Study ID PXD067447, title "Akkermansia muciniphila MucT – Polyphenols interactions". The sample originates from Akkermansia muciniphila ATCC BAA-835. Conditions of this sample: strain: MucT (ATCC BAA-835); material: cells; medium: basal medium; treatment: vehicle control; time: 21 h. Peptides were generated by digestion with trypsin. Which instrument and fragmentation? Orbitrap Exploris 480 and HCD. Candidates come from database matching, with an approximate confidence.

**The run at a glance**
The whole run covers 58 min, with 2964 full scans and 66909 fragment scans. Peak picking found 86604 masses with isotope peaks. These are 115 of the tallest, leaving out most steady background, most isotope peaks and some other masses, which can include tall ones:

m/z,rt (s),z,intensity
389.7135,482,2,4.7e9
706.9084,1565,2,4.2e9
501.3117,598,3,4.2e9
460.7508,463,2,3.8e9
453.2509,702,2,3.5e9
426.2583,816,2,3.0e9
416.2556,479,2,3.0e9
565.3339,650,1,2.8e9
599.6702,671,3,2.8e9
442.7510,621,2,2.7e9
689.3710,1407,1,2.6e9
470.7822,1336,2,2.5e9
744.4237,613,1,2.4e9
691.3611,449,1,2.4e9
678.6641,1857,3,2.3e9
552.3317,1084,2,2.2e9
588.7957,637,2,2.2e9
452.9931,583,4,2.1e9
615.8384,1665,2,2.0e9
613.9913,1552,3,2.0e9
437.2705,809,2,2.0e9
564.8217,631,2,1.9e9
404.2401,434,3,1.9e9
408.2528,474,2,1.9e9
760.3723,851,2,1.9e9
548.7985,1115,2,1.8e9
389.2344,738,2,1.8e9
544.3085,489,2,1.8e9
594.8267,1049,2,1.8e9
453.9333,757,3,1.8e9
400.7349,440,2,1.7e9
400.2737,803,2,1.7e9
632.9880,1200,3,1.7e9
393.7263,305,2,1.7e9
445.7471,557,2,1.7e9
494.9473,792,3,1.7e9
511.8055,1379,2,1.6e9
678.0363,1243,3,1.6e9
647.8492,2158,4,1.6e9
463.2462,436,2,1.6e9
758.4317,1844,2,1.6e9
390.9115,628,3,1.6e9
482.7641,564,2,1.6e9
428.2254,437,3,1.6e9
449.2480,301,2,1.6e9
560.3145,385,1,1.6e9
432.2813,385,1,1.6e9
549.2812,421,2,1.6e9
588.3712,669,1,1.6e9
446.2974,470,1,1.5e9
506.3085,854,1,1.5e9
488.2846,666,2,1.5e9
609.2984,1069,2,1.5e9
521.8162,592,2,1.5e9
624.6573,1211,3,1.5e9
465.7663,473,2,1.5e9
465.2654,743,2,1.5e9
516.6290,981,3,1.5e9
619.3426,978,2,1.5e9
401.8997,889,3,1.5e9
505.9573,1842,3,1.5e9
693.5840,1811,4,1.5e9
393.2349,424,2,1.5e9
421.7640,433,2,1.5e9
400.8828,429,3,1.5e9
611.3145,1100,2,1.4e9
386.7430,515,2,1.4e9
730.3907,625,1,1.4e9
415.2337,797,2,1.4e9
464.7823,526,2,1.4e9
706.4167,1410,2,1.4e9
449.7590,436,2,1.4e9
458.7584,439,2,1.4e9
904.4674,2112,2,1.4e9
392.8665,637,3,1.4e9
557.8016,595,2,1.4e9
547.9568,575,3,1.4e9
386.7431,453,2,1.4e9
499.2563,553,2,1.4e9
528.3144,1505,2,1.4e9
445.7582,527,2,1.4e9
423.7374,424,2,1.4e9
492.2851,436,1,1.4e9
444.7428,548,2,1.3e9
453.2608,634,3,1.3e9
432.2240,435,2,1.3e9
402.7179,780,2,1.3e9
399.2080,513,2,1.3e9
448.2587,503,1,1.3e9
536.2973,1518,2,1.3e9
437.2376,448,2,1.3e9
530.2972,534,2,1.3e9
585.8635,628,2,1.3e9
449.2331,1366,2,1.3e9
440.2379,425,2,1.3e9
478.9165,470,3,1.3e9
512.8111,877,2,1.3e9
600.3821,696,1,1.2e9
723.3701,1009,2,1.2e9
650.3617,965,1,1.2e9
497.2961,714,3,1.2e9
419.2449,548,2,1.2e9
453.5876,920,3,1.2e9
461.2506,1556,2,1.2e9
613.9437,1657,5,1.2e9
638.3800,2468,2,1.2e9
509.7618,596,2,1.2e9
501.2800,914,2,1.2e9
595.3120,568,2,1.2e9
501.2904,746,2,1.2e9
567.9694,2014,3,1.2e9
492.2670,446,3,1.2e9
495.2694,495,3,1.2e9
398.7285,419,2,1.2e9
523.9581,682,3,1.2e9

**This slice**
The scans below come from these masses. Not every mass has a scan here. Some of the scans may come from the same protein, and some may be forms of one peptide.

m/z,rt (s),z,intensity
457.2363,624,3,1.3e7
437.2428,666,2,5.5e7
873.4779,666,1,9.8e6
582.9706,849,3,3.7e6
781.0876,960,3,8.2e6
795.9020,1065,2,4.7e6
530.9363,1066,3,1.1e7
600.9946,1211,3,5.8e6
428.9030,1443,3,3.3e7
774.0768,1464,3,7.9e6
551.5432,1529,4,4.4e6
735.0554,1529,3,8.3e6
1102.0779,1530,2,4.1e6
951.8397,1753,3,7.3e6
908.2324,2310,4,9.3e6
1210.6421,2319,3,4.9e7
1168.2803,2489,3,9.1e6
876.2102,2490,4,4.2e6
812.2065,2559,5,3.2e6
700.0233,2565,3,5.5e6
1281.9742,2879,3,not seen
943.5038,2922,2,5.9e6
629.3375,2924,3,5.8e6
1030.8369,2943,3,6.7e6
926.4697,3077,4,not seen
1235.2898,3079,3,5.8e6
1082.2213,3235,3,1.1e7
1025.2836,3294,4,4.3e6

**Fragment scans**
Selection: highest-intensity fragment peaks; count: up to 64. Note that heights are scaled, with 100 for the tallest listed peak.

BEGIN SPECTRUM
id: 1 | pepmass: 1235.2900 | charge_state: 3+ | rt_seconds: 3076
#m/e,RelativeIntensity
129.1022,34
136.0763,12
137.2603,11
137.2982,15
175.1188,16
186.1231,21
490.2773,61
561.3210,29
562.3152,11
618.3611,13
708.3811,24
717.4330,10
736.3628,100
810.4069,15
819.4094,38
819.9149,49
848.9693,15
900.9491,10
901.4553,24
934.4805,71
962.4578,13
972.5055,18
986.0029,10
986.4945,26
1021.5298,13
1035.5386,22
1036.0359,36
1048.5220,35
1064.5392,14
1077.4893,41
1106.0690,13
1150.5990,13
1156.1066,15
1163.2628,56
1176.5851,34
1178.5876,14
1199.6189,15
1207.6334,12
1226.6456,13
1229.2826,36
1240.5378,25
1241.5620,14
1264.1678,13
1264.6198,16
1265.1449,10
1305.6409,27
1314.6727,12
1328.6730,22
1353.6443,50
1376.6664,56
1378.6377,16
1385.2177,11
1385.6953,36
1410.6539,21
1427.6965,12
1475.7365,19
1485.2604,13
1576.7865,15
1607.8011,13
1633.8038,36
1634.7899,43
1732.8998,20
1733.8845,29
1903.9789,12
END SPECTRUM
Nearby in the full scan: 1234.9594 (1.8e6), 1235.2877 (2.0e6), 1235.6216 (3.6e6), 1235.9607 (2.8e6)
Suggested sequence: TDSRYLPEDYLGKVYGIVGTVAEQNPEFAPFAR via the M+1 peak (prob. 90%)
Ion assignments:
- immonium Y, 136.0763
- y1, 175.1188
- GK internal, 186.1231
- y4, 490.2773
- y5, 561.3210
- y6, 708.3811
- b6, 736.3628
- b14-H2O++, 810.4069
- b14++, 819.4094
- b14++ isotope, 819.9149
- b15++, 900.9491
- b15++ isotope, 901.4553
- y8, 934.4805
- b8, 962.4578
- b17++, 986.0029
- b18++, 1035.5386
- b18++ isotope, 1036.0359
- y9, 1048.5220
- b9, 1077.4893
- b20-NH3++, 1106.0690
- y10, 1176.5851
- b22++, 1199.6189
- prec-NH3+++, 1229.2826
- b10, 1240.5378
- y11, 1305.6409
- b11, 1353.6443
- y12, 1376.6664
- b25++, 1385.2177
- b12, 1410.6539
- y13, 1475.7365
- y14, 1576.7865
- y15, 1633.8038
- y16, 1732.8998

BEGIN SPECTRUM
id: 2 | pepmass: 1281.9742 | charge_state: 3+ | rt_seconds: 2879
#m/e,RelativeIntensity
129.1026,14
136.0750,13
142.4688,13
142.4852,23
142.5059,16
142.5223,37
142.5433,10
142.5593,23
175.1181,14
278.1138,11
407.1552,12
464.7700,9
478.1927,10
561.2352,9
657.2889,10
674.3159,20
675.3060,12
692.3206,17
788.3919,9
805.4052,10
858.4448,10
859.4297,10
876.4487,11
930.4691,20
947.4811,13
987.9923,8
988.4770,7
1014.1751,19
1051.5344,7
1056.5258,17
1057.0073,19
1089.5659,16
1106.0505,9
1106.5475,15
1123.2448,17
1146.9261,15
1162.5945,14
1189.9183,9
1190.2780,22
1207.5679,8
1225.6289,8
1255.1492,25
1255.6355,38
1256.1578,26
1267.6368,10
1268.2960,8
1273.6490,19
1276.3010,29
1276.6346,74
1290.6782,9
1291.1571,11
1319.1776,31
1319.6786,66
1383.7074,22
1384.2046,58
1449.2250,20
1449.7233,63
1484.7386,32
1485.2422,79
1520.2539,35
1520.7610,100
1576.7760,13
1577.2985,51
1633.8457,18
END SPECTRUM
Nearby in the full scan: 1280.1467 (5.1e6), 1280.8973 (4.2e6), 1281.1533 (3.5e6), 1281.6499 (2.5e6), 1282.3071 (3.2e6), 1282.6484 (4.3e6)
Suggested sequence: YNEATLLAAMEGAGKLVHDEELAAAMSERGLGTPATR (prob. 99%)
Ion assignments:
- immonium Y, 136.0750
- y1, 175.1181
- b2, 278.1138
- b3, 407.1552
- y9++, 464.7700
- b4, 478.1927
- b5-H2O, 561.2352
- b6-H2O, 674.3159
- b6-NH3, 675.3060
- b6, 692.3206
- b7-NH3, 788.3919
- b7, 805.4052
- b8-H2O, 858.4448
- b8-NH3, 859.4297
- b8, 876.4487
- y18++, 930.4691
- b9, 947.4811
- y19++, 987.9923
- y20++, 1056.5258
- y21++, 1106.0505
- y21++ isotope, 1106.5475
- y22++, 1162.5945
- b11, 1207.5679
- y24++, 1255.1492
- prec-NH3+++, 1276.3010
- b25-NH3++, 1276.6346
- y25++, 1290.6782
- y26++, 1319.1776
- y26++ isotope, 1319.6786
- y27++, 1383.7074
- y27++ isotope, 1384.2046
- y28++, 1449.2250
- y28++ isotope, 1449.7233
- y29++, 1484.7386
- y29++ isotope, 1485.2422
- y30++, 1520.2539
- b15, 1520.7610
- y31++, 1576.7760
- b16, 1633.8457

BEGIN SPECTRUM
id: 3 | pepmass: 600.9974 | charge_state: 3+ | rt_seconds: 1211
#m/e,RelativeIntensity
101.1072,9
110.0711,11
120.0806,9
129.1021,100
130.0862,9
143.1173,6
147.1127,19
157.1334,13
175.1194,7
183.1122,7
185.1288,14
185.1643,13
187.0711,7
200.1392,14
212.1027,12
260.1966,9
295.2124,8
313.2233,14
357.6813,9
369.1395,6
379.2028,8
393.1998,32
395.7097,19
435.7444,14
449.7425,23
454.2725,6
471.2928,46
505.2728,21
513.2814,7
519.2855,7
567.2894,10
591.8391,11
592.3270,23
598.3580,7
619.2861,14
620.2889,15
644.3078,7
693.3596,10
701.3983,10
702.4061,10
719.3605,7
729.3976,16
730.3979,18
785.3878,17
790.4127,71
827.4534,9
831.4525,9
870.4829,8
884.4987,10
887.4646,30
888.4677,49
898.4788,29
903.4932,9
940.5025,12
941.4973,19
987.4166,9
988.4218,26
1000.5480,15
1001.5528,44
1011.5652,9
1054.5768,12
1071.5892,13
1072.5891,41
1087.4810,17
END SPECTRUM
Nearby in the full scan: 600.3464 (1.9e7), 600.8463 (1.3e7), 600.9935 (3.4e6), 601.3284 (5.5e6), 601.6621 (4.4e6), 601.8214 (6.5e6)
Suggested sequence: KVSDHFAIIPTGKMEK (prob. 90%)
Ion assignments:
- a1, 101.1072
- immonium H, 110.0711
- immonium F, 120.0806
- y1-H2O, 129.1021
- y1-NH3, 130.0862
- y1, 147.1127
- b6++, 357.6813
- b7++, 393.1998
- y7++, 395.7097
- b8++, 449.7425
- b5, 567.2894
- PTGKME internal, 644.3078
- y6, 693.3596
- b7, 785.3878
- y7, 790.4127
- a8, 870.4829
- b8, 898.4788
- y8, 903.4932
- b9, 1011.5652

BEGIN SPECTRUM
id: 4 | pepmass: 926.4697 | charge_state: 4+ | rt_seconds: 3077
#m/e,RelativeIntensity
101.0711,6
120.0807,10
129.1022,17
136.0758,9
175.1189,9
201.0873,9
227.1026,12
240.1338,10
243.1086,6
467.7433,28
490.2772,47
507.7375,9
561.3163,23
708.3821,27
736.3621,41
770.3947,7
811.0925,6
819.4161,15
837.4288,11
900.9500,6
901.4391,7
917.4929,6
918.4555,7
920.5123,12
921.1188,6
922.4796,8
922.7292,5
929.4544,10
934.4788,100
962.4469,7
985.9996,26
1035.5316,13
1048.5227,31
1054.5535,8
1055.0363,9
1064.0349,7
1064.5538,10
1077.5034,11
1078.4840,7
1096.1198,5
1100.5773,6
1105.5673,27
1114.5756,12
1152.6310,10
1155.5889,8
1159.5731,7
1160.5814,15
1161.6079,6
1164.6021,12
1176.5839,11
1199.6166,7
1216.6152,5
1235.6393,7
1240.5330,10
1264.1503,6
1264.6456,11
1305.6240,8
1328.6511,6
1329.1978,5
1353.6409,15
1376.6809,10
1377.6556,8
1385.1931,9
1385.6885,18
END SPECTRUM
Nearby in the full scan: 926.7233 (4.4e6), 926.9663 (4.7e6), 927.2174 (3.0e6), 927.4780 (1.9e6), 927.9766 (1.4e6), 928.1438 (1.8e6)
Suggested sequence: TDSRYLPEDYLGKVYGIVGTVAEQNPEFAPFAR (prob. 99%)
Ion assignments:
- immonium Q, 101.0711
- immonium F, 120.0807
- immonium Y, 136.0758
- y1, 175.1189
- AE internal, 201.0873
- PE internal, 227.1026
- QN internal, 243.1086
- y8++, 467.7433
- y4, 490.2772
- y5, 561.3163
- y6, 708.3821
- b6, 736.3621
- b14++, 819.4161
- y7, 837.4288
- b15++, 900.9500
- b16++, 929.4544
- y8, 934.4788
- b8, 962.4469
- b17++, 985.9996
- b18++, 1035.5316
- y9, 1048.5227
- b19-H2O++, 1055.0363
- b19++, 1064.0349
- b20-H2O++, 1105.5673
- b20++, 1114.5756
- b21-NH3++, 1155.5889
- y10, 1176.5839
- b22++, 1199.6166
- b10, 1240.5330
- b23++, 1264.1503
- b23++ isotope, 1264.6456
- y11, 1305.6240
- b11, 1353.6409
- y12, 1376.6809
- b25++, 1385.1931
- b25++ isotope, 1385.6885

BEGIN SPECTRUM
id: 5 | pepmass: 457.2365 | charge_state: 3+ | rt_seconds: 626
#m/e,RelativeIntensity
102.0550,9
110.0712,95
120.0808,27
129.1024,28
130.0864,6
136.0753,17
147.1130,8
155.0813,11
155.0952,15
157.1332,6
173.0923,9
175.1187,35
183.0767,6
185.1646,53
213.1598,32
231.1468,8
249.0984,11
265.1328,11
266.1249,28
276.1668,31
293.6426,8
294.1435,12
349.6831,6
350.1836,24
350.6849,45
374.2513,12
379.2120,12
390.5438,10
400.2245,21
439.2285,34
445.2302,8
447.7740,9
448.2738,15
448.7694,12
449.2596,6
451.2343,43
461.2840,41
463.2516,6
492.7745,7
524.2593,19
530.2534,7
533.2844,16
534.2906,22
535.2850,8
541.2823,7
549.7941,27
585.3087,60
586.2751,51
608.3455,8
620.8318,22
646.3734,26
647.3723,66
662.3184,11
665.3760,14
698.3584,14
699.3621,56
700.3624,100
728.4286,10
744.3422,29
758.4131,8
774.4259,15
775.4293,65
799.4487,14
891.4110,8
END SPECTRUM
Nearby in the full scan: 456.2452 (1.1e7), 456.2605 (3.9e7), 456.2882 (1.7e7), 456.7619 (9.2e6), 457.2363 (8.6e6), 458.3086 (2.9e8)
Suggested sequence: EAANRYGFSAKR (prob. 99%)
Ion assignments:
- a1, 102.0550
- immonium F, 120.0808
- immonium Y, 136.0753
- a2, 173.0923
- y1, 175.1187
- b2-H2O, 183.0767
- y4++, 231.1468
- y3, 374.2513
- y10+++, 390.5438
- prec-H2O+++, 451.2343
- y4, 461.2840
- y8++, 492.7745
- b5-H2O, 524.2593
- y9-NH3++, 541.2823
- y9++, 549.7941
- y10++, 585.3087
- y5, 608.3455
- y11++, 620.8318
- y6-H2O, 647.3723
- y6, 665.3760
- b7-H2O, 744.3422
- b8-H2O, 891.4110

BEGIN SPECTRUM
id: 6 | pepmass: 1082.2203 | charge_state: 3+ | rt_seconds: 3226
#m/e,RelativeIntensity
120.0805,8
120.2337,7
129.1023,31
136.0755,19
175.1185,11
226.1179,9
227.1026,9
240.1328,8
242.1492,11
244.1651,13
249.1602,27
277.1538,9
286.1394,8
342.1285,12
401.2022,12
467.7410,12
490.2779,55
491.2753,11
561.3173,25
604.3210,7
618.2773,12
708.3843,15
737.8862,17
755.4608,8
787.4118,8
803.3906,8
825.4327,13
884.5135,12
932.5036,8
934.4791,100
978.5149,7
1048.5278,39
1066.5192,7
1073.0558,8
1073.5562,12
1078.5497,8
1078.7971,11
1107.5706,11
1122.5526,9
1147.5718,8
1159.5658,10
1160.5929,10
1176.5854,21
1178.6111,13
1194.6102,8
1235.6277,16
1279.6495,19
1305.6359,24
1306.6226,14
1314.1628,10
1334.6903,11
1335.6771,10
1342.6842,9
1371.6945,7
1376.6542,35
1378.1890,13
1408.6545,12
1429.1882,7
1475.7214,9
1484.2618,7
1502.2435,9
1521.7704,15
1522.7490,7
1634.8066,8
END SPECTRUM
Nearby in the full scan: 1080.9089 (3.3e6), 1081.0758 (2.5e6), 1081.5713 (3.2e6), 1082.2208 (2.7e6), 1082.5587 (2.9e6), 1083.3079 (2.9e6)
Suggested sequence: YLPEDYLGKVYGIVGTVAEQNPEFAPFAR via the M+1 peak (prob. 90%)
Ion assignments:
- immonium F, 120.0805
- immonium Y, 136.0755
- y1, 175.1185
- PE internal, 227.1026
- a2, 249.1602
- b2, 277.1538
- PED internal, 342.1285
- TVAE internal, 401.2022
- y8++, 467.7410
- y4, 490.2779
- y5, 561.3173
- b5, 618.2773
- y6, 708.3843
- b15-H2O++, 825.4327
- y8, 934.4791
- y9, 1048.5278
- y10-NH3, 1159.5658
- b10-H2O, 1160.5929
- y10, 1176.5854
- b10, 1178.6111
- y11, 1305.6359
- y12, 1376.6542
- y13, 1475.7214
- y27++, 1484.2618

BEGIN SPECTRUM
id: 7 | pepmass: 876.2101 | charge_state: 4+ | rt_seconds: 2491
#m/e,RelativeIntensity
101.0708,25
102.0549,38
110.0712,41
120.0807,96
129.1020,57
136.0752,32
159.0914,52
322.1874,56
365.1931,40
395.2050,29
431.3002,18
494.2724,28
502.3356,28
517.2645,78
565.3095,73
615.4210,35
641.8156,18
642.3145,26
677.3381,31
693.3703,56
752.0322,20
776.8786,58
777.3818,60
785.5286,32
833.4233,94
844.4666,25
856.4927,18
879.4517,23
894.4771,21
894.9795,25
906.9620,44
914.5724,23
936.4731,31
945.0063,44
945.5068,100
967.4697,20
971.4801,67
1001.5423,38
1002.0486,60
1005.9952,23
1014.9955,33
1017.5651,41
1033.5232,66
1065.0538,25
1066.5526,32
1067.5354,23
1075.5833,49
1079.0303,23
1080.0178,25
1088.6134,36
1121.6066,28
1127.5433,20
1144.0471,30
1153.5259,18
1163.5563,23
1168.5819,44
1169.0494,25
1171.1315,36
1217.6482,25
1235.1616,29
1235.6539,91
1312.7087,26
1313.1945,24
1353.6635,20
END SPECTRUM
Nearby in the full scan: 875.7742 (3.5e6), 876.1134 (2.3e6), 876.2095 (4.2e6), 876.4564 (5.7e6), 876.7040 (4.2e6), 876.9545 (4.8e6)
Suggested sequence: TTLITHQDGVTDAFLTTGRVLVEPGWQAVYGR (prob. 90%)
Ion assignments:
- immonium Q, 101.0708
- immonium E, 102.0549
- immonium H, 110.0712
- immonium F, 120.0807
- immonium Y, 136.0752
- immonium W, 159.0914
- y3, 395.2050
- y4, 494.2724
- y9++, 517.2645
- y5, 565.3095
- b12++, 641.8156
- b12++ isotope, 642.3145
- b13++, 677.3381
- y6, 693.3703
- y7, 879.4517
- y16++, 894.4771
- y16++ isotope, 894.9795
- y8, 936.4731
- y17++, 945.0063
- b9, 967.4697
- y18++, 1001.5423
- y18++ isotope, 1002.0486
- y9, 1033.5232
- b10, 1066.5526
- b23++, 1235.1616
- b13, 1353.6635
Looks chimeric with: AGVHPNMMSFRGPAVIFESQEEACEGILAGKVK (4+, m/z 876.44): b4 365.1931, y4 431.3002, y5 502.3356, y6 615.4210, y8 785.5286, y9 914.5724, y11 1088.6134, y12 1217.6482

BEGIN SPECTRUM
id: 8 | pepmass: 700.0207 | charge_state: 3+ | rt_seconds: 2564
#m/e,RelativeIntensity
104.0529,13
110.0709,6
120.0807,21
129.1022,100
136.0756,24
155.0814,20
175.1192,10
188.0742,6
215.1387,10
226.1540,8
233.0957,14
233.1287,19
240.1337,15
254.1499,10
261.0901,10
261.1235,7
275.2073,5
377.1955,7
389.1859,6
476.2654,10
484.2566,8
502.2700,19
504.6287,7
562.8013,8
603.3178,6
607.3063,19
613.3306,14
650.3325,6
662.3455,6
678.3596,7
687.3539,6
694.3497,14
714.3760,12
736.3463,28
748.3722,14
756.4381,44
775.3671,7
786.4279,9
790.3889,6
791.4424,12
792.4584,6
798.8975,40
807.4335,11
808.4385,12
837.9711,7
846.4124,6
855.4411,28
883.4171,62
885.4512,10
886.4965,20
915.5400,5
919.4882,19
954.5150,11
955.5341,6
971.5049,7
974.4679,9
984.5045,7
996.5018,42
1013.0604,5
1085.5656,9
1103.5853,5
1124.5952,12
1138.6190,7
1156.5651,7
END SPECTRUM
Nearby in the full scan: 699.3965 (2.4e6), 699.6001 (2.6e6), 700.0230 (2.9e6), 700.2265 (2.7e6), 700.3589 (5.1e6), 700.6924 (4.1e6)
Suggested sequence: MEKLTGDAQKLFEMVMAR (prob. 99%)
Ion assignments:
- immonium M, 104.0529
- immonium F, 120.0807
- y1, 175.1192
- LT internal, 215.1387
- a2, 233.0957
- b2, 261.0901
- y3, 377.1955
- b3, 389.1859
- y4, 476.2654
- b4-H2O, 484.2566
- b4, 502.2700
- y9++, 562.8013
- b5, 603.3178
- y5, 607.3063
- y16+++, 613.3306
- y11++, 662.3455
- prec-NH3+++, 694.3497
- y6, 736.3463
- y13++, 748.3722
- b7, 775.3671
- y14-NH3++, 790.3889
- y14++, 798.8975
- y15++, 855.4411
- y7, 883.4171
- y16++, 919.4882
- b9, 974.4679
- y8, 996.5018
- y9, 1124.5952

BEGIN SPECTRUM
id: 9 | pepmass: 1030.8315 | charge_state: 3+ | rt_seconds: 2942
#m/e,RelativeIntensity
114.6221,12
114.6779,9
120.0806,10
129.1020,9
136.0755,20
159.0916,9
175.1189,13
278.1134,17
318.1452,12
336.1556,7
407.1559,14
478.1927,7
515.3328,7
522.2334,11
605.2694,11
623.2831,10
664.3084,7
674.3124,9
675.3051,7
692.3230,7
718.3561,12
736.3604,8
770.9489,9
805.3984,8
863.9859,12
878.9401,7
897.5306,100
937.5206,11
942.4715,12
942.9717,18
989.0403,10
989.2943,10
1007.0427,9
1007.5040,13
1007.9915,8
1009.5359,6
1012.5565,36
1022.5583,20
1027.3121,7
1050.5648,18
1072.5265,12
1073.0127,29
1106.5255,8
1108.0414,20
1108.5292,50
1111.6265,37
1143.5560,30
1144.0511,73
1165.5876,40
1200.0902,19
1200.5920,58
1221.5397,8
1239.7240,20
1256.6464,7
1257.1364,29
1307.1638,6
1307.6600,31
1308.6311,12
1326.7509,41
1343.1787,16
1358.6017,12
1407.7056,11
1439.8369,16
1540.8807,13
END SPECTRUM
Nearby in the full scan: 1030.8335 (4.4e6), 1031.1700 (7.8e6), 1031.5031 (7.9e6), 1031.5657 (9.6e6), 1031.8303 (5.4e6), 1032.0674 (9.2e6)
Compared with scan 2, this peptide measures about 753.43 Da lighter. Shared peaks include that scan's b2, b3, b4, b6, b7 and y1. Moved by the same mass, divided by the ion's charge: scan 2's y26++ to 942.4715 (y18++ here), y28++ to 1072.5265 (y20++ here), y29++ to 1108.0414 (y21++ here), y30++ to 1143.5560 (y22++ here).
Suggested sequence: YNEATLLAAMEGAGKLVHDEELAAAMSER (prob. 99%)
Ion assignments:
- immonium Y, 136.0755
- y1, 175.1189
- b2, 278.1134
- b3, 407.1559
- b4, 478.1927
- y4, 522.2334
- y6, 664.3084
- b6-H2O, 674.3124
- b6-NH3, 675.3051
- b6, 692.3230
- b7, 805.3984
- y18++, 942.4715
- y18++ isotope, 942.9717
- y20++, 1072.5265
- y10, 1106.5255
- y21++, 1108.0414
- y22++, 1143.5560
- y22++ isotope, 1144.0511
- y23++, 1200.0902
- y11, 1221.5397
- y24++, 1256.6464
- y25++, 1307.1638
- y12, 1358.6017
Looks chimeric with: TSFWTLSKVDPWVNLLR (2+, m/z 1031.56): b3 336.1556, y4 515.3328, b5 623.2831, y7 897.5306, y8 1012.5565, b9 1050.5648, y9 1111.6265, b10 1165.5876, y10 1239.7240, y11 1326.7509, y12 1439.8369, y13 1540.8807

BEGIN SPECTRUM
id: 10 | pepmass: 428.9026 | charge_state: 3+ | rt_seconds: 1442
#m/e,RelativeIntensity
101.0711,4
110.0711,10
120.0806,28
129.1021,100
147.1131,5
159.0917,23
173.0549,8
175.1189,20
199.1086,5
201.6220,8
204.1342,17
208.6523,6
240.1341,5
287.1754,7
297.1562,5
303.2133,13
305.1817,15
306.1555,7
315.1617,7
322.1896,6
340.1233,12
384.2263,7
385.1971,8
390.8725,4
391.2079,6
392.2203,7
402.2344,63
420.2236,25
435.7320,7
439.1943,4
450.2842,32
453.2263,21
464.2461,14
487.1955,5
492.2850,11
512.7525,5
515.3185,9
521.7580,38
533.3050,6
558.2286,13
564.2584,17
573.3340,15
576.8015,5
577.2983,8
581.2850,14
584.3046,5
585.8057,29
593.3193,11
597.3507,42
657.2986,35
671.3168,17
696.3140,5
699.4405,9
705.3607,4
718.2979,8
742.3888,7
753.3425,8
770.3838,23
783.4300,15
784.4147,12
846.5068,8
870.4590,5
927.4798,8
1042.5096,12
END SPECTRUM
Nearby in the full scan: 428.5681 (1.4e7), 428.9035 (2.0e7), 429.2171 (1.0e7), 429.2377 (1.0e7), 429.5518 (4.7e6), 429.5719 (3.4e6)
Suggested sequence: VSDHFAIIPTGK (prob. 99%)
Ion assignments:
- immonium H, 110.0711
- immonium F, 120.0806
- y1-H2O, 129.1021
- y1, 147.1131
- y4++, 201.6220
- y2, 204.1342
- y3, 305.1817
- SDH internal, 340.1233
- y4-H2O, 384.2263
- y4, 402.2344
- b4, 439.1943
- SDHF internal, 487.1955
- y9++, 492.2850
- y5, 515.3185
- y11++, 593.3193
- b6, 657.2986
- y7, 699.4405
- a7, 742.3888
- b7, 770.3838
- y8, 846.5068
Looks chimeric with: KQYLGDQFRM (3+, m/z 429.22): b3 420.2236, y3 453.2263, b4 533.3050, y4 581.2850, y5 696.3140, b6 705.3607

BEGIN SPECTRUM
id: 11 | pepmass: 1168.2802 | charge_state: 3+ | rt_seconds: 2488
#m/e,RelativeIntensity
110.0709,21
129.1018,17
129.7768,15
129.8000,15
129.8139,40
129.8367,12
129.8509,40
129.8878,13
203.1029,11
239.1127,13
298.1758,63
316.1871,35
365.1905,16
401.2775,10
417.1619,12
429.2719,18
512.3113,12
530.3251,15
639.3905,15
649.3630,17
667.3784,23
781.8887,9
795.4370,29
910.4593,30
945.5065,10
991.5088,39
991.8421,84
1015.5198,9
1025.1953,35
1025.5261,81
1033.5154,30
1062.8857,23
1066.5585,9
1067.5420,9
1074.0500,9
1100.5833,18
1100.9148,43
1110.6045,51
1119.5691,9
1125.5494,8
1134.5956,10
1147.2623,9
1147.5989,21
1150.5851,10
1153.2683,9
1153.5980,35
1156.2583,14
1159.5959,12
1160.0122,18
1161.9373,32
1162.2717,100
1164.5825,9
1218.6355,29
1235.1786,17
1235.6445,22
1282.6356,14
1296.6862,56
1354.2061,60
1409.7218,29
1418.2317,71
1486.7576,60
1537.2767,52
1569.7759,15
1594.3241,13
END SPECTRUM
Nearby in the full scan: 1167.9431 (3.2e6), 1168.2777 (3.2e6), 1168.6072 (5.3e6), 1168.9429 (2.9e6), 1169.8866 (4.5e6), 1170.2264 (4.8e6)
Suggested sequence: TTLITHQDGVTDAFLTTGRVLVEPGWQAVYGR via the M+1 peak (prob. 90%)
Ion assignments:
- immonium H, 110.0709
- b2, 203.1029
- TH internal, 239.1127
- b3-H2O, 298.1758
- b3, 316.1871
- a4, 401.2775
- b4, 429.2719
- b5-H2O, 512.3113
- b5, 530.3251
- b6-H2O, 649.3630
- b6, 667.3784
- b7, 795.4370
- b8, 910.4593
- y9, 1033.5154
- y29+++, 1062.8857
- b10, 1066.5585
- y30+++, 1100.5833
- y30+++ isotope, 1100.9148
- y20++, 1110.6045
- b11-NH3, 1150.5851
- y21-NH3++, 1159.5959
- prec-H2O+++, 1161.9373
- prec-NH3+++, 1162.2717
- y22++, 1218.6355
- b12, 1282.6356
- y24++, 1296.6862
- y25++, 1354.2061
- y26-NH3++, 1409.7218
- y26++, 1418.2317
- y27++, 1486.7576
- y28++, 1537.2767

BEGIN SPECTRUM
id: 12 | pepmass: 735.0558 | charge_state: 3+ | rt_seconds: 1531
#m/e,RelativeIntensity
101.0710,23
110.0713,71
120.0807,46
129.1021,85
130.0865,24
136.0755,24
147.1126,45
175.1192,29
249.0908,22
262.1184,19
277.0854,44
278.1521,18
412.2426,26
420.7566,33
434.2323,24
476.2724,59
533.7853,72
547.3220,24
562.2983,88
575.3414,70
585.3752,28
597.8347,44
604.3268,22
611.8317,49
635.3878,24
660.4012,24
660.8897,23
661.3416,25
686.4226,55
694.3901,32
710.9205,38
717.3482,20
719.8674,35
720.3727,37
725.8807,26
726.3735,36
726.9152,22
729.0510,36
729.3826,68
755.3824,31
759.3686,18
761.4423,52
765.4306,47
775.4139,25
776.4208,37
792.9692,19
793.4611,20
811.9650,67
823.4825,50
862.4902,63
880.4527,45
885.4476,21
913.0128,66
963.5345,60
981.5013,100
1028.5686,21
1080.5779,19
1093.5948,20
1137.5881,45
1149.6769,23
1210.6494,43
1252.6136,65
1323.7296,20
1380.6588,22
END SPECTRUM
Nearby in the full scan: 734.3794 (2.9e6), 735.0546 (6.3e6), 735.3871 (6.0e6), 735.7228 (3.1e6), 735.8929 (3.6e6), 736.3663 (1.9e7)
Suggested sequence: RTTLITHQDGVTDAFLTTGR (prob. 99%)
Ion assignments:
- immonium Q, 101.0710
- immonium H, 110.0713
- immonium F, 120.0807
- y1, 175.1192
- b7++, 412.2426
- y4, 434.2323
- b8++, 476.2724
- b9++, 533.7853
- y5, 547.3220
- b10++, 562.2983
- b5, 585.3752
- b11++, 611.8317
- b6, 686.4226
- y6, 694.3901
- b13++, 719.8674
- b13++ isotope, 720.3727
- prec-H2O+++, 729.0510
- prec-NH3+++, 729.3826
- b14++, 755.3824
- y14++, 759.3686
- y7, 765.4306
- b7, 823.4825
- y8, 880.4527
- b16++, 885.4476
- y9, 981.5013
- y10, 1080.5779
- y11, 1137.5881
- y12, 1252.6136
- y13, 1380.6588

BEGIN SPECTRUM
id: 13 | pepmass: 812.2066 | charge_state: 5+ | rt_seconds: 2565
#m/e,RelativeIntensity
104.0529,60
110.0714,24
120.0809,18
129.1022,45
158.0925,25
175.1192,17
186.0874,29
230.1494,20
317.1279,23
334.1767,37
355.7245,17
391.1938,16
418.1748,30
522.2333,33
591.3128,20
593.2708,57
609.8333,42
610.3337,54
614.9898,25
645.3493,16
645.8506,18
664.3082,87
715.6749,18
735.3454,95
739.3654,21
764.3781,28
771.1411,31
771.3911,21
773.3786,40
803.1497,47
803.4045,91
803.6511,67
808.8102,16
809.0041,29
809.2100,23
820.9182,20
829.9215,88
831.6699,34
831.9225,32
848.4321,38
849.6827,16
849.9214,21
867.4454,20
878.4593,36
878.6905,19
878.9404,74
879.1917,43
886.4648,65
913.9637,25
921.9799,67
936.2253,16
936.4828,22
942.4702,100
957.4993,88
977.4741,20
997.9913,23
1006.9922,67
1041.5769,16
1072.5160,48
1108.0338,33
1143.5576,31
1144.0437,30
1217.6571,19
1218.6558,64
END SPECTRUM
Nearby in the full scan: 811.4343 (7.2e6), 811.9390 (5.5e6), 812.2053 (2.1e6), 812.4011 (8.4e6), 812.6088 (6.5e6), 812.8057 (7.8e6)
Against scan 9, the neutral mass is about 966.52 Da heavier. Recurring here: scan 9's y1, y4, y6, y18++, y20++, y21++ and y22++.
Suggested sequence: NAMTKPPARYNEATLLAAMEGAGKLVHDEELAAAMSER (prob. 99%)
Ion assignments:
- immonium M, 104.0529
- immonium H, 110.0714
- a2, 158.0925
- y1, 175.1192
- b2, 186.0874
- TK internal, 230.1494
- b3, 317.1279
- y3, 391.1938
- b4, 418.1748
- y4, 522.2333
- b16+++, 591.3128
- y5, 593.2708
- b17+++, 614.9898
- y6, 664.3082
- y7, 735.3454
- b14-H2O++, 764.3781
- b14++, 773.3786
- b15-H2O++, 820.9182
- b15++, 829.9215
- y8, 848.4321
- y15++, 849.9214
- b25+++, 867.4454
- b16++, 886.4648
- y17++, 913.9637
- b17++, 921.9799
- y18++, 942.4702
- b18++, 957.4993
- y9, 977.4741
- y19-H2O++, 997.9913
- y19++, 1006.9922
- y20++, 1072.5160
- y21++, 1108.0338
- y22++, 1143.5576

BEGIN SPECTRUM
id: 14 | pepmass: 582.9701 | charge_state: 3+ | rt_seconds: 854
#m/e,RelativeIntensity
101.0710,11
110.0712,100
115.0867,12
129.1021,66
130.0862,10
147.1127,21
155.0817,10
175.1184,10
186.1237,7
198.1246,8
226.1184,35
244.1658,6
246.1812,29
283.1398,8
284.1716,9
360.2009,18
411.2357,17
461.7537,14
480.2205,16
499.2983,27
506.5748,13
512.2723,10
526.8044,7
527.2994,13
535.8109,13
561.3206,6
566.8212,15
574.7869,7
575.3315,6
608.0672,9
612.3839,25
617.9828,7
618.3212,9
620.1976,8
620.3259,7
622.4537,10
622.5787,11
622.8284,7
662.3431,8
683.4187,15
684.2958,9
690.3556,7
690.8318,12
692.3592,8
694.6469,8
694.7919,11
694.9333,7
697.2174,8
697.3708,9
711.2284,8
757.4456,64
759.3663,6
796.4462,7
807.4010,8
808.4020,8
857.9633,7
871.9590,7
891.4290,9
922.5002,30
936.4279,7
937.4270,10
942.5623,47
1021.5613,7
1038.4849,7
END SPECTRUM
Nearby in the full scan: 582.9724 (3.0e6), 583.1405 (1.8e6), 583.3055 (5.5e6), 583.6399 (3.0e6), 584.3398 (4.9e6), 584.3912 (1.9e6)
Suggested sequence: RTLQLAQECYEKHK (prob. 99%)
Ion assignments:
- immonium Q, 101.0710
- immonium H, 110.0712
- y1-H2O, 129.1021
- y1-NH3, 130.0862
- y1, 147.1127
- b3++, 186.1237
- y3-NH3++, 198.1246
- y2, 284.1716
- b8-H2O++, 461.7537
- b4, 499.2983
- b5, 612.3839
- b6, 683.4187
- y7, 936.4279

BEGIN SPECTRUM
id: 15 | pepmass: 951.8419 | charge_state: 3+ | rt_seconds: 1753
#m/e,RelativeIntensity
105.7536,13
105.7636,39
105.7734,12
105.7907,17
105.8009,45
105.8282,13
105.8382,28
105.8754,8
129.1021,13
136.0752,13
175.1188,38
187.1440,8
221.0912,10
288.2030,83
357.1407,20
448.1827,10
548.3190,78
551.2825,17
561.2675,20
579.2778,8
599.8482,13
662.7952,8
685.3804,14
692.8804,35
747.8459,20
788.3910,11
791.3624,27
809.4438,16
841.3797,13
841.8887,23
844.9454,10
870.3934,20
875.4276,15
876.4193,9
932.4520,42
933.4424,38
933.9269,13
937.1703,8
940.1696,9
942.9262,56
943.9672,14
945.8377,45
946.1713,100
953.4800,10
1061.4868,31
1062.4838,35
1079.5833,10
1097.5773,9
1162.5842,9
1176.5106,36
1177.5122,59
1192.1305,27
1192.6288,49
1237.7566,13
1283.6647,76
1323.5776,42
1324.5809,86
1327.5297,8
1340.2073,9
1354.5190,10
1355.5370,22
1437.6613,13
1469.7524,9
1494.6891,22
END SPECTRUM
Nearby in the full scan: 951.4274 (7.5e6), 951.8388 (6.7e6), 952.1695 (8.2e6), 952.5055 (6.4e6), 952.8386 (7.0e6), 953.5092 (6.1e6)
Suggested sequence: AGTSSKEELVPVRDGEQAALREIEIR (prob. 60%)
Ion assignments:
- y1, 175.1188
- y2, 288.2030
- y10++, 599.8482
- y12++, 692.8804
- prec-H2O+++, 945.8377
- prec-NH3+++, 946.1713
- b22++, 1162.5842
- b24++, 1283.6647
- b25++, 1340.2073
- b14, 1469.7524
Looks chimeric with: YGTSGLFDEGSCHPYLR (2+, m/z 951.43): b2 221.0912, y4 548.3190, b6 579.2778, y5 685.3804, y6 788.3910, y9 1061.4868, y10 1176.5106, y11 1323.5776

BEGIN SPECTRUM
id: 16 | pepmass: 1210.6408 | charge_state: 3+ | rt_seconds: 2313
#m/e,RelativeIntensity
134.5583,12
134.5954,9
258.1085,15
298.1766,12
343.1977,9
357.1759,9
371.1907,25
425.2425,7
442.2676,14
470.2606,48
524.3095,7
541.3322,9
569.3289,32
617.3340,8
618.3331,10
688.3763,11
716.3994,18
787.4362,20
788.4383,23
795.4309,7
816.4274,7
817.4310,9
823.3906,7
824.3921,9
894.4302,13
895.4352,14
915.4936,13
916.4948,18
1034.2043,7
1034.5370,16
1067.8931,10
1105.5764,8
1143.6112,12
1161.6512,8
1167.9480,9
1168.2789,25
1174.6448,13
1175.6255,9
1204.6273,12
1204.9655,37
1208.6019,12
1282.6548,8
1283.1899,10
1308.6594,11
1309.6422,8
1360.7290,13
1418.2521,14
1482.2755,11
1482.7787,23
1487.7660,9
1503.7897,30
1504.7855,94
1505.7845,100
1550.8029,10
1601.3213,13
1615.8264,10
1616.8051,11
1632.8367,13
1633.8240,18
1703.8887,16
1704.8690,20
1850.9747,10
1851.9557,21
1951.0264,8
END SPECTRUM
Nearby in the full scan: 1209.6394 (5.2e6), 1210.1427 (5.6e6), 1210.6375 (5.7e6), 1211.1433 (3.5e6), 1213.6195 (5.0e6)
Suggested sequence: TTLITHQDGVTDAFLTTGRVLVEPGWQAVYGRK (prob. 60%)
Ion assignments:
- b3-H2O, 298.1766
- b7, 795.4309
- y30+++, 1105.5764
- y21++, 1174.6448
- prec-H2O+++, 1204.6273
- prec-NH3+++, 1204.9655
- y25++, 1360.7290
- y26++, 1418.2521
- y27++, 1482.2755
- y27++ isotope, 1482.7787
- b28++, 1504.7855
- y28++, 1550.8029
- y29++, 1601.3213
Looks chimeric with: AGEIVVFAQPVVSNIANGNEVYK (2+, m/z 1209.64): b3 258.1085, b4 371.1907, b5 470.2606, b6 569.3289, b7 716.3994, b8 787.4362, y7 823.3906, y8 894.4302, b9 915.4936, y14 1503.7897

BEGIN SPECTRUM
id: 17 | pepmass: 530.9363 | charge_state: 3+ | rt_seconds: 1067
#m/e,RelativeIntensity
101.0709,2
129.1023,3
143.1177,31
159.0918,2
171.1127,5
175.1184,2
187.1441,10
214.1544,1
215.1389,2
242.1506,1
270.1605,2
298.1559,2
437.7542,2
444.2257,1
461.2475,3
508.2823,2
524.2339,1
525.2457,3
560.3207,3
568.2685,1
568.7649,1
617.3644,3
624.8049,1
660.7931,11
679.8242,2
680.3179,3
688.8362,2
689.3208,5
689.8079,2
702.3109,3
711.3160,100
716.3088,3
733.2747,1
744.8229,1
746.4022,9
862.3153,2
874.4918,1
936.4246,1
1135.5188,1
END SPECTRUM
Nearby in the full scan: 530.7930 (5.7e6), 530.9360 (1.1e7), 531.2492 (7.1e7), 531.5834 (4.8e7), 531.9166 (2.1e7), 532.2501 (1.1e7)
Suggested sequence: TLQLAQECYEKHK (prob. 90%)
Ion assignments:
- immonium Q, 101.0709
- y1-H2O, 129.1023
- a2, 187.1441
- b2, 215.1389
- y8-NH3++, 524.2339
- y9++, 568.2685
- y9++ isotope, 568.7649
- y10++, 624.8049
- y11-H2O++, 679.8242
- y11-NH3++, 680.3179
- y11++, 688.8362
- y7, 936.4246
- y9, 1135.5188

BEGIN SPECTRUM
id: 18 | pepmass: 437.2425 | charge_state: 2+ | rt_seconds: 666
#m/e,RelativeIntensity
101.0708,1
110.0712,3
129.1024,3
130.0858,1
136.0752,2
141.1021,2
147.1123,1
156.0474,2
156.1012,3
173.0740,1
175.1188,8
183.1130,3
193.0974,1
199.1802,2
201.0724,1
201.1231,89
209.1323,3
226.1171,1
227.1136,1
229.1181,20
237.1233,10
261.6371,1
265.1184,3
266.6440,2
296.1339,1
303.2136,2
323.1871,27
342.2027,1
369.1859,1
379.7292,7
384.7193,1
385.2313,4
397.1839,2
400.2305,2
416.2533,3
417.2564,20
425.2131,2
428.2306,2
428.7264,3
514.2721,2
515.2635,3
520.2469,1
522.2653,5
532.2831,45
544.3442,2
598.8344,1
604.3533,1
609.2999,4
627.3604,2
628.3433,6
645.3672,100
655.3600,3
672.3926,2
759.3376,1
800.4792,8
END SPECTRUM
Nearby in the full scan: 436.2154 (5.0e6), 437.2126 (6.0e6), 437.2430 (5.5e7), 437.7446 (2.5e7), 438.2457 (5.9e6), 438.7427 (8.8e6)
Suggested sequence: DILDNKR (prob. 99%)
Ion assignments:
- y1, 175.1188
- a2, 201.1231
- b2, 229.1181
- y4++, 266.6440
- y2, 303.2136
- y5++, 323.1871
- b3, 342.2027
- y6++, 379.7292
- y3-NH3, 400.2305
- y3, 417.2564
- prec-NH3++, 428.7264
- y4-H2O, 514.2721
- y4, 532.2831
- y5-H2O, 627.3604
- y5-NH3, 628.3433
- y5, 645.3672

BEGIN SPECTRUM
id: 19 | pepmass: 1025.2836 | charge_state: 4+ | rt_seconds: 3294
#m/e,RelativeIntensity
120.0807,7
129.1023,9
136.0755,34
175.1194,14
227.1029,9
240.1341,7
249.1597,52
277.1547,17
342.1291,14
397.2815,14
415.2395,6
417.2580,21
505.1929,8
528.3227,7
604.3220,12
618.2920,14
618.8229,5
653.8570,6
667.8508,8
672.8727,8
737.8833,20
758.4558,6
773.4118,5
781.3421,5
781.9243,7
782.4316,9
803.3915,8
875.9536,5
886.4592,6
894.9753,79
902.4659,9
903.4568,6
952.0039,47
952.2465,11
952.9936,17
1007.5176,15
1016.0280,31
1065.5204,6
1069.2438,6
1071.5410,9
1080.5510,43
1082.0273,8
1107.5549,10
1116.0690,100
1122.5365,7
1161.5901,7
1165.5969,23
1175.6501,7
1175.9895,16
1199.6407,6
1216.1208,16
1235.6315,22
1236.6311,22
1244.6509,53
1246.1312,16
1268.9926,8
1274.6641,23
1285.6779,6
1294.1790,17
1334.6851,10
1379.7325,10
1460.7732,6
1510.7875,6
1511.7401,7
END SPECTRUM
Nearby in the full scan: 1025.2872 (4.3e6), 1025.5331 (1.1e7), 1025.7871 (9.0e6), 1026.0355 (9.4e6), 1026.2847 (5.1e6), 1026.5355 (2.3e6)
Suggested sequence: YLPEDYLGKVYGIVGTVAEQNPEFAPFARDILDNKR (prob. 90%)
Ion assignments:
- immonium F, 120.0807
- immonium Y, 136.0755
- y1, 175.1194
- PE internal, 227.1029
- a2, 249.1597
- b2, 277.1547
- PED internal, 342.1291
- y3, 417.2580
- PEDY internal, 505.1929
- y11++, 672.8727
- y6, 758.4558
- y13-NH3++, 773.4118
- b6, 781.3421
- y13++, 781.9243
- y13++ isotope, 782.4316
- b16-H2O++, 875.9536
- y15-NH3++, 886.4592
- y15++, 894.9753
- y16++, 952.0039
- y17-NH3++, 1007.5176
- y17++, 1016.0280
- y18-H2O++, 1071.5410
- y18++, 1080.5510
- y19-NH3++, 1107.5549
- y19++, 1116.0690
- b10-NH3, 1161.5901
- y20++, 1165.5969
- y21++, 1216.1208
- y22-H2O++, 1235.6315
- y22++, 1244.6509
- y34+++, 1274.6641
- y23-NH3++, 1285.6779
- y23++, 1294.1790
- y26++, 1460.7732

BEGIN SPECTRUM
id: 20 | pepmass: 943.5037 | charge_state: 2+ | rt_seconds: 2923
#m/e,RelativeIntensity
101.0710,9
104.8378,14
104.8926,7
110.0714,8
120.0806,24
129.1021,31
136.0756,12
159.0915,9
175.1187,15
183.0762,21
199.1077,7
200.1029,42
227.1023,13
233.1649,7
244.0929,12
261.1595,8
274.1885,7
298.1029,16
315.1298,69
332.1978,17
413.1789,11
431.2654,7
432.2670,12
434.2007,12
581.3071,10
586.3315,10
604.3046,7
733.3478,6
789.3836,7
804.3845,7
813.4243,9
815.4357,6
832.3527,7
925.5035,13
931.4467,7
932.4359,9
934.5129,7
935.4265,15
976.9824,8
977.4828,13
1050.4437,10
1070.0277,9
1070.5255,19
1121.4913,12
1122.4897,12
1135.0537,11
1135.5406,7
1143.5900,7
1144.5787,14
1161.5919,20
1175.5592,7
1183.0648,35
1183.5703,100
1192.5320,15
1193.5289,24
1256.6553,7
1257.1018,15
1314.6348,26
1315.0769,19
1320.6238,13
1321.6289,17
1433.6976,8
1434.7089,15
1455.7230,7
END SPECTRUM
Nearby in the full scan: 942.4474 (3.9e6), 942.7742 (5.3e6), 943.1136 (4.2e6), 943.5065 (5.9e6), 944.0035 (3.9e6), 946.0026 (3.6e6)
Suggested sequence: FLAVFFPAAVFEDTRR (prob. 90%)
Ion assignments:
- immonium F, 120.0806
- y1, 175.1187
- a2, 233.1649
- b2, 261.1595
- b3, 332.1978
- b4, 431.2654
- y3, 432.2670
- y10++, 581.3071
- y14++, 813.4243
- y10-H2O, 1143.5900
- y10-NH3, 1144.5787
- y10, 1161.5919
- y12, 1455.7230
Looks chimeric with: AQDFPEWYQQVIKAADMAENSEVR (3+, m/z 942.44): b2 200.1029, y2 274.1885, b3 315.1298, y5 604.3046, y6 733.3478, y7 804.3845, y8 935.4265, y9 1050.4437, y10 1121.4913, y11 1192.5320, y12 1320.6238, y13 1433.6976

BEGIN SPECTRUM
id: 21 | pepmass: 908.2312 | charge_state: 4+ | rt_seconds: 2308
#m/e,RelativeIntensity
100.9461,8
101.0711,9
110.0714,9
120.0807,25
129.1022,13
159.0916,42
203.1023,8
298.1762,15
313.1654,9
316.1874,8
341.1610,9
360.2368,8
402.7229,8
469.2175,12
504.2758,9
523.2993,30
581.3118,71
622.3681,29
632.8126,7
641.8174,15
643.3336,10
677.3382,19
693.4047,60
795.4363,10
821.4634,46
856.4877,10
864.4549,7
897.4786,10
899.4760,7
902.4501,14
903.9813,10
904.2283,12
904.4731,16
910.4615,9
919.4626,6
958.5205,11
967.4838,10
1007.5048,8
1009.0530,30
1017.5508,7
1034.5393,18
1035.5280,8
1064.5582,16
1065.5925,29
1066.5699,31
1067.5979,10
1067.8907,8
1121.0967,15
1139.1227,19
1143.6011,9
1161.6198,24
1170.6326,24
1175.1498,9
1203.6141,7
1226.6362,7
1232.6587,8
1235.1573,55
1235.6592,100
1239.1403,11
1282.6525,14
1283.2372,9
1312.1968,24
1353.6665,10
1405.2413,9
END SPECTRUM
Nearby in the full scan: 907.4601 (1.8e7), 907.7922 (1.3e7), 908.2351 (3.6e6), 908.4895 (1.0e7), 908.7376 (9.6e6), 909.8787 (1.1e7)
Compared with scan 7, this peptide measures about 128.08 Da heavier. Recurring here: that scan's b9, b12++, b13, b13++ and b23++. Shifted by that mass: that scan's y3 to 523.2993 (y4 here), y4 to 622.3681 (y5 here), y5 to 693.4047 (y6 here), y6 to 821.4634 (y7 here), y8 to 1064.5582 (y9 here).
Suggested sequence: TTLITHQDGVTDAFLTTGRVLVEPGWQAVYGRK (prob. 99%)
Ion assignments:
- immonium Q, 101.0711
- immonium H, 110.0714
- immonium F, 120.0807
- y1-H2O, 129.1022
- immonium W, 159.0916
- b2, 203.1023
- b3-H2O, 298.1762
- b3, 316.1874
- PGW internal, 341.1610
- y3, 360.2368
- y7-NH3++, 402.7229
- PGWQ internal, 469.2175
- y8++, 504.2758
- y4, 523.2993
- y10++, 581.3118
- y5, 622.3681
- b12-H2O++, 632.8126
- b12++, 641.8174
- b13++, 677.3382
- y6, 693.4047
- b7, 795.4363
- y7, 821.4634
- prec-NH3++++, 903.9813
- prec-NH3++++ isotope, 904.2283
- prec-NH3++++ 2nd isotope, 904.4731
- b8, 910.4615
- y17++, 958.5205
- b9, 967.4838
- y18++, 1009.0530
- y9, 1064.5582
- y19++, 1065.5925
- y29+++, 1067.8907
- b21++, 1121.0967
- y20++, 1139.1227
- y10, 1161.6198
- b22++, 1170.6326
- b23-NH3++, 1226.6362
- b23++, 1235.1573
- b23++ isotope, 1235.6592
- b25++, 1312.1968
- b13, 1353.6665
- b26++, 1405.2413

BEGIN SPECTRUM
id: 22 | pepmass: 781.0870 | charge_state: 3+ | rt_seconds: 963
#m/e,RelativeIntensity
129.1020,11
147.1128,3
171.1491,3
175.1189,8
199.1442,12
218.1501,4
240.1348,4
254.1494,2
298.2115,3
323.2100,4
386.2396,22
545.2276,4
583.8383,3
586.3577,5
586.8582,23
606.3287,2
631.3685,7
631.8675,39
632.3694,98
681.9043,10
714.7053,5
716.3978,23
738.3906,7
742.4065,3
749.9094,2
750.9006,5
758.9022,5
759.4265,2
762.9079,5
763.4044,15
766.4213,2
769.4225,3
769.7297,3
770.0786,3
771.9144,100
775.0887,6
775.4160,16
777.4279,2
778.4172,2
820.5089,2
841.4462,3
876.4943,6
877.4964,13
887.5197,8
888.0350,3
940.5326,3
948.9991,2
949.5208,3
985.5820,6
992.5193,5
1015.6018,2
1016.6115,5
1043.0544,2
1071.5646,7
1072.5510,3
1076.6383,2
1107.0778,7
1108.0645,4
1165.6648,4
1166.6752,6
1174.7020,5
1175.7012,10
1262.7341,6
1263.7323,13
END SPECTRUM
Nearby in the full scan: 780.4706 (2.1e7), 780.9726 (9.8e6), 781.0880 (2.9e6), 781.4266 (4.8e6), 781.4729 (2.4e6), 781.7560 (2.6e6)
Suggested sequence: KAGTSSKEELVPVRDGEQAALR (prob. 90%)
Ion assignments:
- y1, 175.1189
- b3-NH3, 240.1348
- y11++, 606.3287
- y20+++, 714.7053
- y21+++, 738.3906
- prec-H2O+++, 775.0887
- prec-NH3+++, 775.4160
- y15++, 841.4462
- y17++, 948.9991
- y18++, 992.5193
- y19++, 1043.0544
- y20++, 1071.5646
- y21++, 1107.0778

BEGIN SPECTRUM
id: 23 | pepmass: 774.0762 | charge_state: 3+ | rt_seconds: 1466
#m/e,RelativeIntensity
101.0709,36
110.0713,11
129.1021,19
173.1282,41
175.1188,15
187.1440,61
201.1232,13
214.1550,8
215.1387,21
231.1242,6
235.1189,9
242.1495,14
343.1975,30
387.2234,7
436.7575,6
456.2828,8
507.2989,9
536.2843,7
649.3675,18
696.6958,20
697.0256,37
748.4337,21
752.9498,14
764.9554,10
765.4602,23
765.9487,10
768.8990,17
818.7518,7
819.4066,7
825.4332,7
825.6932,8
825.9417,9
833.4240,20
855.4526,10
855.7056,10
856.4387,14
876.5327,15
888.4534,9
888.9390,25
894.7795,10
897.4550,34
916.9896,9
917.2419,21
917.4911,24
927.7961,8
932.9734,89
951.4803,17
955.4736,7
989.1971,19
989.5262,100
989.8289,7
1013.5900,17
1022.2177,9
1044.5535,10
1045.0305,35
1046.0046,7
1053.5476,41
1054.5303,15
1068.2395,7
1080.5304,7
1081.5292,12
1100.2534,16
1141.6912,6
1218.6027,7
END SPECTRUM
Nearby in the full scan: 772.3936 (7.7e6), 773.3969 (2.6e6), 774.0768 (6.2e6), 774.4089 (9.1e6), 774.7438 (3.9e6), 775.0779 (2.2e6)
Against scan 17, this peptide measures about 729.42 Da heavier. The peaks in common include that scan's b2. Moved by the same mass, divided by the ion's charge: that scan's y9++ to 932.9734 (y15++ here), y10++ to 989.5262 (y16++ here), y11++ to 1053.5476 (y17++ here).
Suggested sequence: TLQLAQECYEKHKVLTYPR (prob. 99%)
Ion assignments:
- immonium Q, 101.0709
- immonium H, 110.0713
- y1, 175.1188
- a2, 187.1440
- LQ-CO internal, 214.1550
- b2, 215.1387
- LQ internal, 242.1495
- b3, 343.1975
- b4, 456.2828
- y8++, 507.2989
- y4, 536.2843
- y5, 649.3675
- y6, 748.4337
- y12++, 768.8990
- y13++, 833.4240
- y7, 876.5327
- y14-H2O++, 888.4534
- y14-NH3++, 888.9390
- y14++, 897.4550
- y15++, 932.9734
- y16++, 989.5262
- y8, 1013.5900
- y17-NH3++, 1045.0305
- y17++, 1053.5476
- y9, 1141.6912

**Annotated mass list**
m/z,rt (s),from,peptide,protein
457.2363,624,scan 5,EAANRYGFSAKR,DNA topoisomerase (B2UQJ6)
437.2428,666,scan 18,DILDNKR,DNA topoisomerase (B2UQJ6)
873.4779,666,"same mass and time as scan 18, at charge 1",DILDNKR,DNA topoisomerase (B2UQJ6)
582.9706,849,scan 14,RTLQLAQECYEKHK,DNA topoisomerase (B2UQJ6)
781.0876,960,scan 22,KAGTSSKEELVPVRDGEQAALR,DNA topoisomerase (B2UQJ6)
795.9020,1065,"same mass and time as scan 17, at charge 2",TLQLAQECYEKHK,DNA topoisomerase (B2UQJ6)
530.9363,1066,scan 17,TLQLAQECYEKHK,DNA topoisomerase (B2UQJ6)
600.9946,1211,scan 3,KVSDHFAIIPTGKMEK,DNA topoisomerase (B2UQJ6)
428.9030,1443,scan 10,VSDHFAIIPTGK,DNA topoisomerase (B2UQJ6)
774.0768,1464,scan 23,TLQLAQECYEKHKVLTYPR,DNA topoisomerase (B2UQJ6)
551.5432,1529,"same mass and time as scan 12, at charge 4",RTTLITHQDGVTDAFLTTGR,DNA topoisomerase (B2UQJ6)
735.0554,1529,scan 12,RTTLITHQDGVTDAFLTTGR,DNA topoisomerase (B2UQJ6)
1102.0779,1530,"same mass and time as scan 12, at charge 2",RTTLITHQDGVTDAFLTTGR,DNA topoisomerase (B2UQJ6)
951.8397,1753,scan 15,AGTSSKEELVPVRDGEQAALREIEIR (uncertain),"DNA topoisomerase (B2UQJ6), if the peptide is right"
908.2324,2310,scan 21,TTLITHQDGVTDAFLTTGRVLVEPGWQAVYGRK,DNA topoisomerase (B2UQJ6)
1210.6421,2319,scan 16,TTLITHQDGVTDAFLTTGRVLVEPGWQAVYGRK (uncertain),"DNA topoisomerase (B2UQJ6), if the peptide is right"
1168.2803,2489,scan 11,TTLITHQDGVTDAFLTTGRVLVEPGWQAVYGR via the M+1 peak,DNA topoisomerase (B2UQJ6)
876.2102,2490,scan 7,TTLITHQDGVTDAFLTTGRVLVEPGWQAVYGR,DNA topoisomerase (B2UQJ6)
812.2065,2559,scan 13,NAMTKPPARYNEATLLAAMEGAGKLVHDEELAAAMSER,DNA topoisomerase (B2UQJ6)
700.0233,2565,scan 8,MEKLTGDAQKLFEMVMAR,DNA topoisomerase (B2UQJ6)
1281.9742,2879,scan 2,YNEATLLAAMEGAGKLVHDEELAAAMSERGLGTPATR,DNA topoisomerase (B2UQJ6)
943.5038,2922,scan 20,FLAVFFPAAVFEDTRR,DNA topoisomerase (B2UQJ6)
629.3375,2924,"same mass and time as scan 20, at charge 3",FLAVFFPAAVFEDTRR,DNA topoisomerase (B2UQJ6)
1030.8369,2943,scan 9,YNEATLLAAMEGAGKLVHDEELAAAMSER,DNA topoisomerase (B2UQJ6)
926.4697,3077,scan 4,TDSRYLPEDYLGKVYGIVGTVAEQNPEFAPFAR,DNA topoisomerase (B2UQJ6)
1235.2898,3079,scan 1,TDSRYLPEDYLGKVYGIVGTVAEQNPEFAPFAR via the M+1 peak,DNA topoisomerase (B2UQJ6)
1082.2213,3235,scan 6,YLPEDYLGKVYGIVGTVAEQNPEFAPFAR via the M+1 peak,DNA topoisomerase (B2UQJ6)
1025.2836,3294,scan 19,YLPEDYLGKVYGIVGTVAEQNPEFAPFARDILDNKR,DNA topoisomerase (B2UQJ6)

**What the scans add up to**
- Scans 1, 2, 3, 4, 5, 6, 7, 8, 9, 10, 11, 12, 13, 14, 17, 18, 19, 20, 21, 22 and 23: 19 peptides of DNA topoisomerase (Amuc_0898, B2UQJ6). These scans cover residues 303-373, 385-485 and 491-536 of its 869 residues. Scans 15 and 16 may belong here too.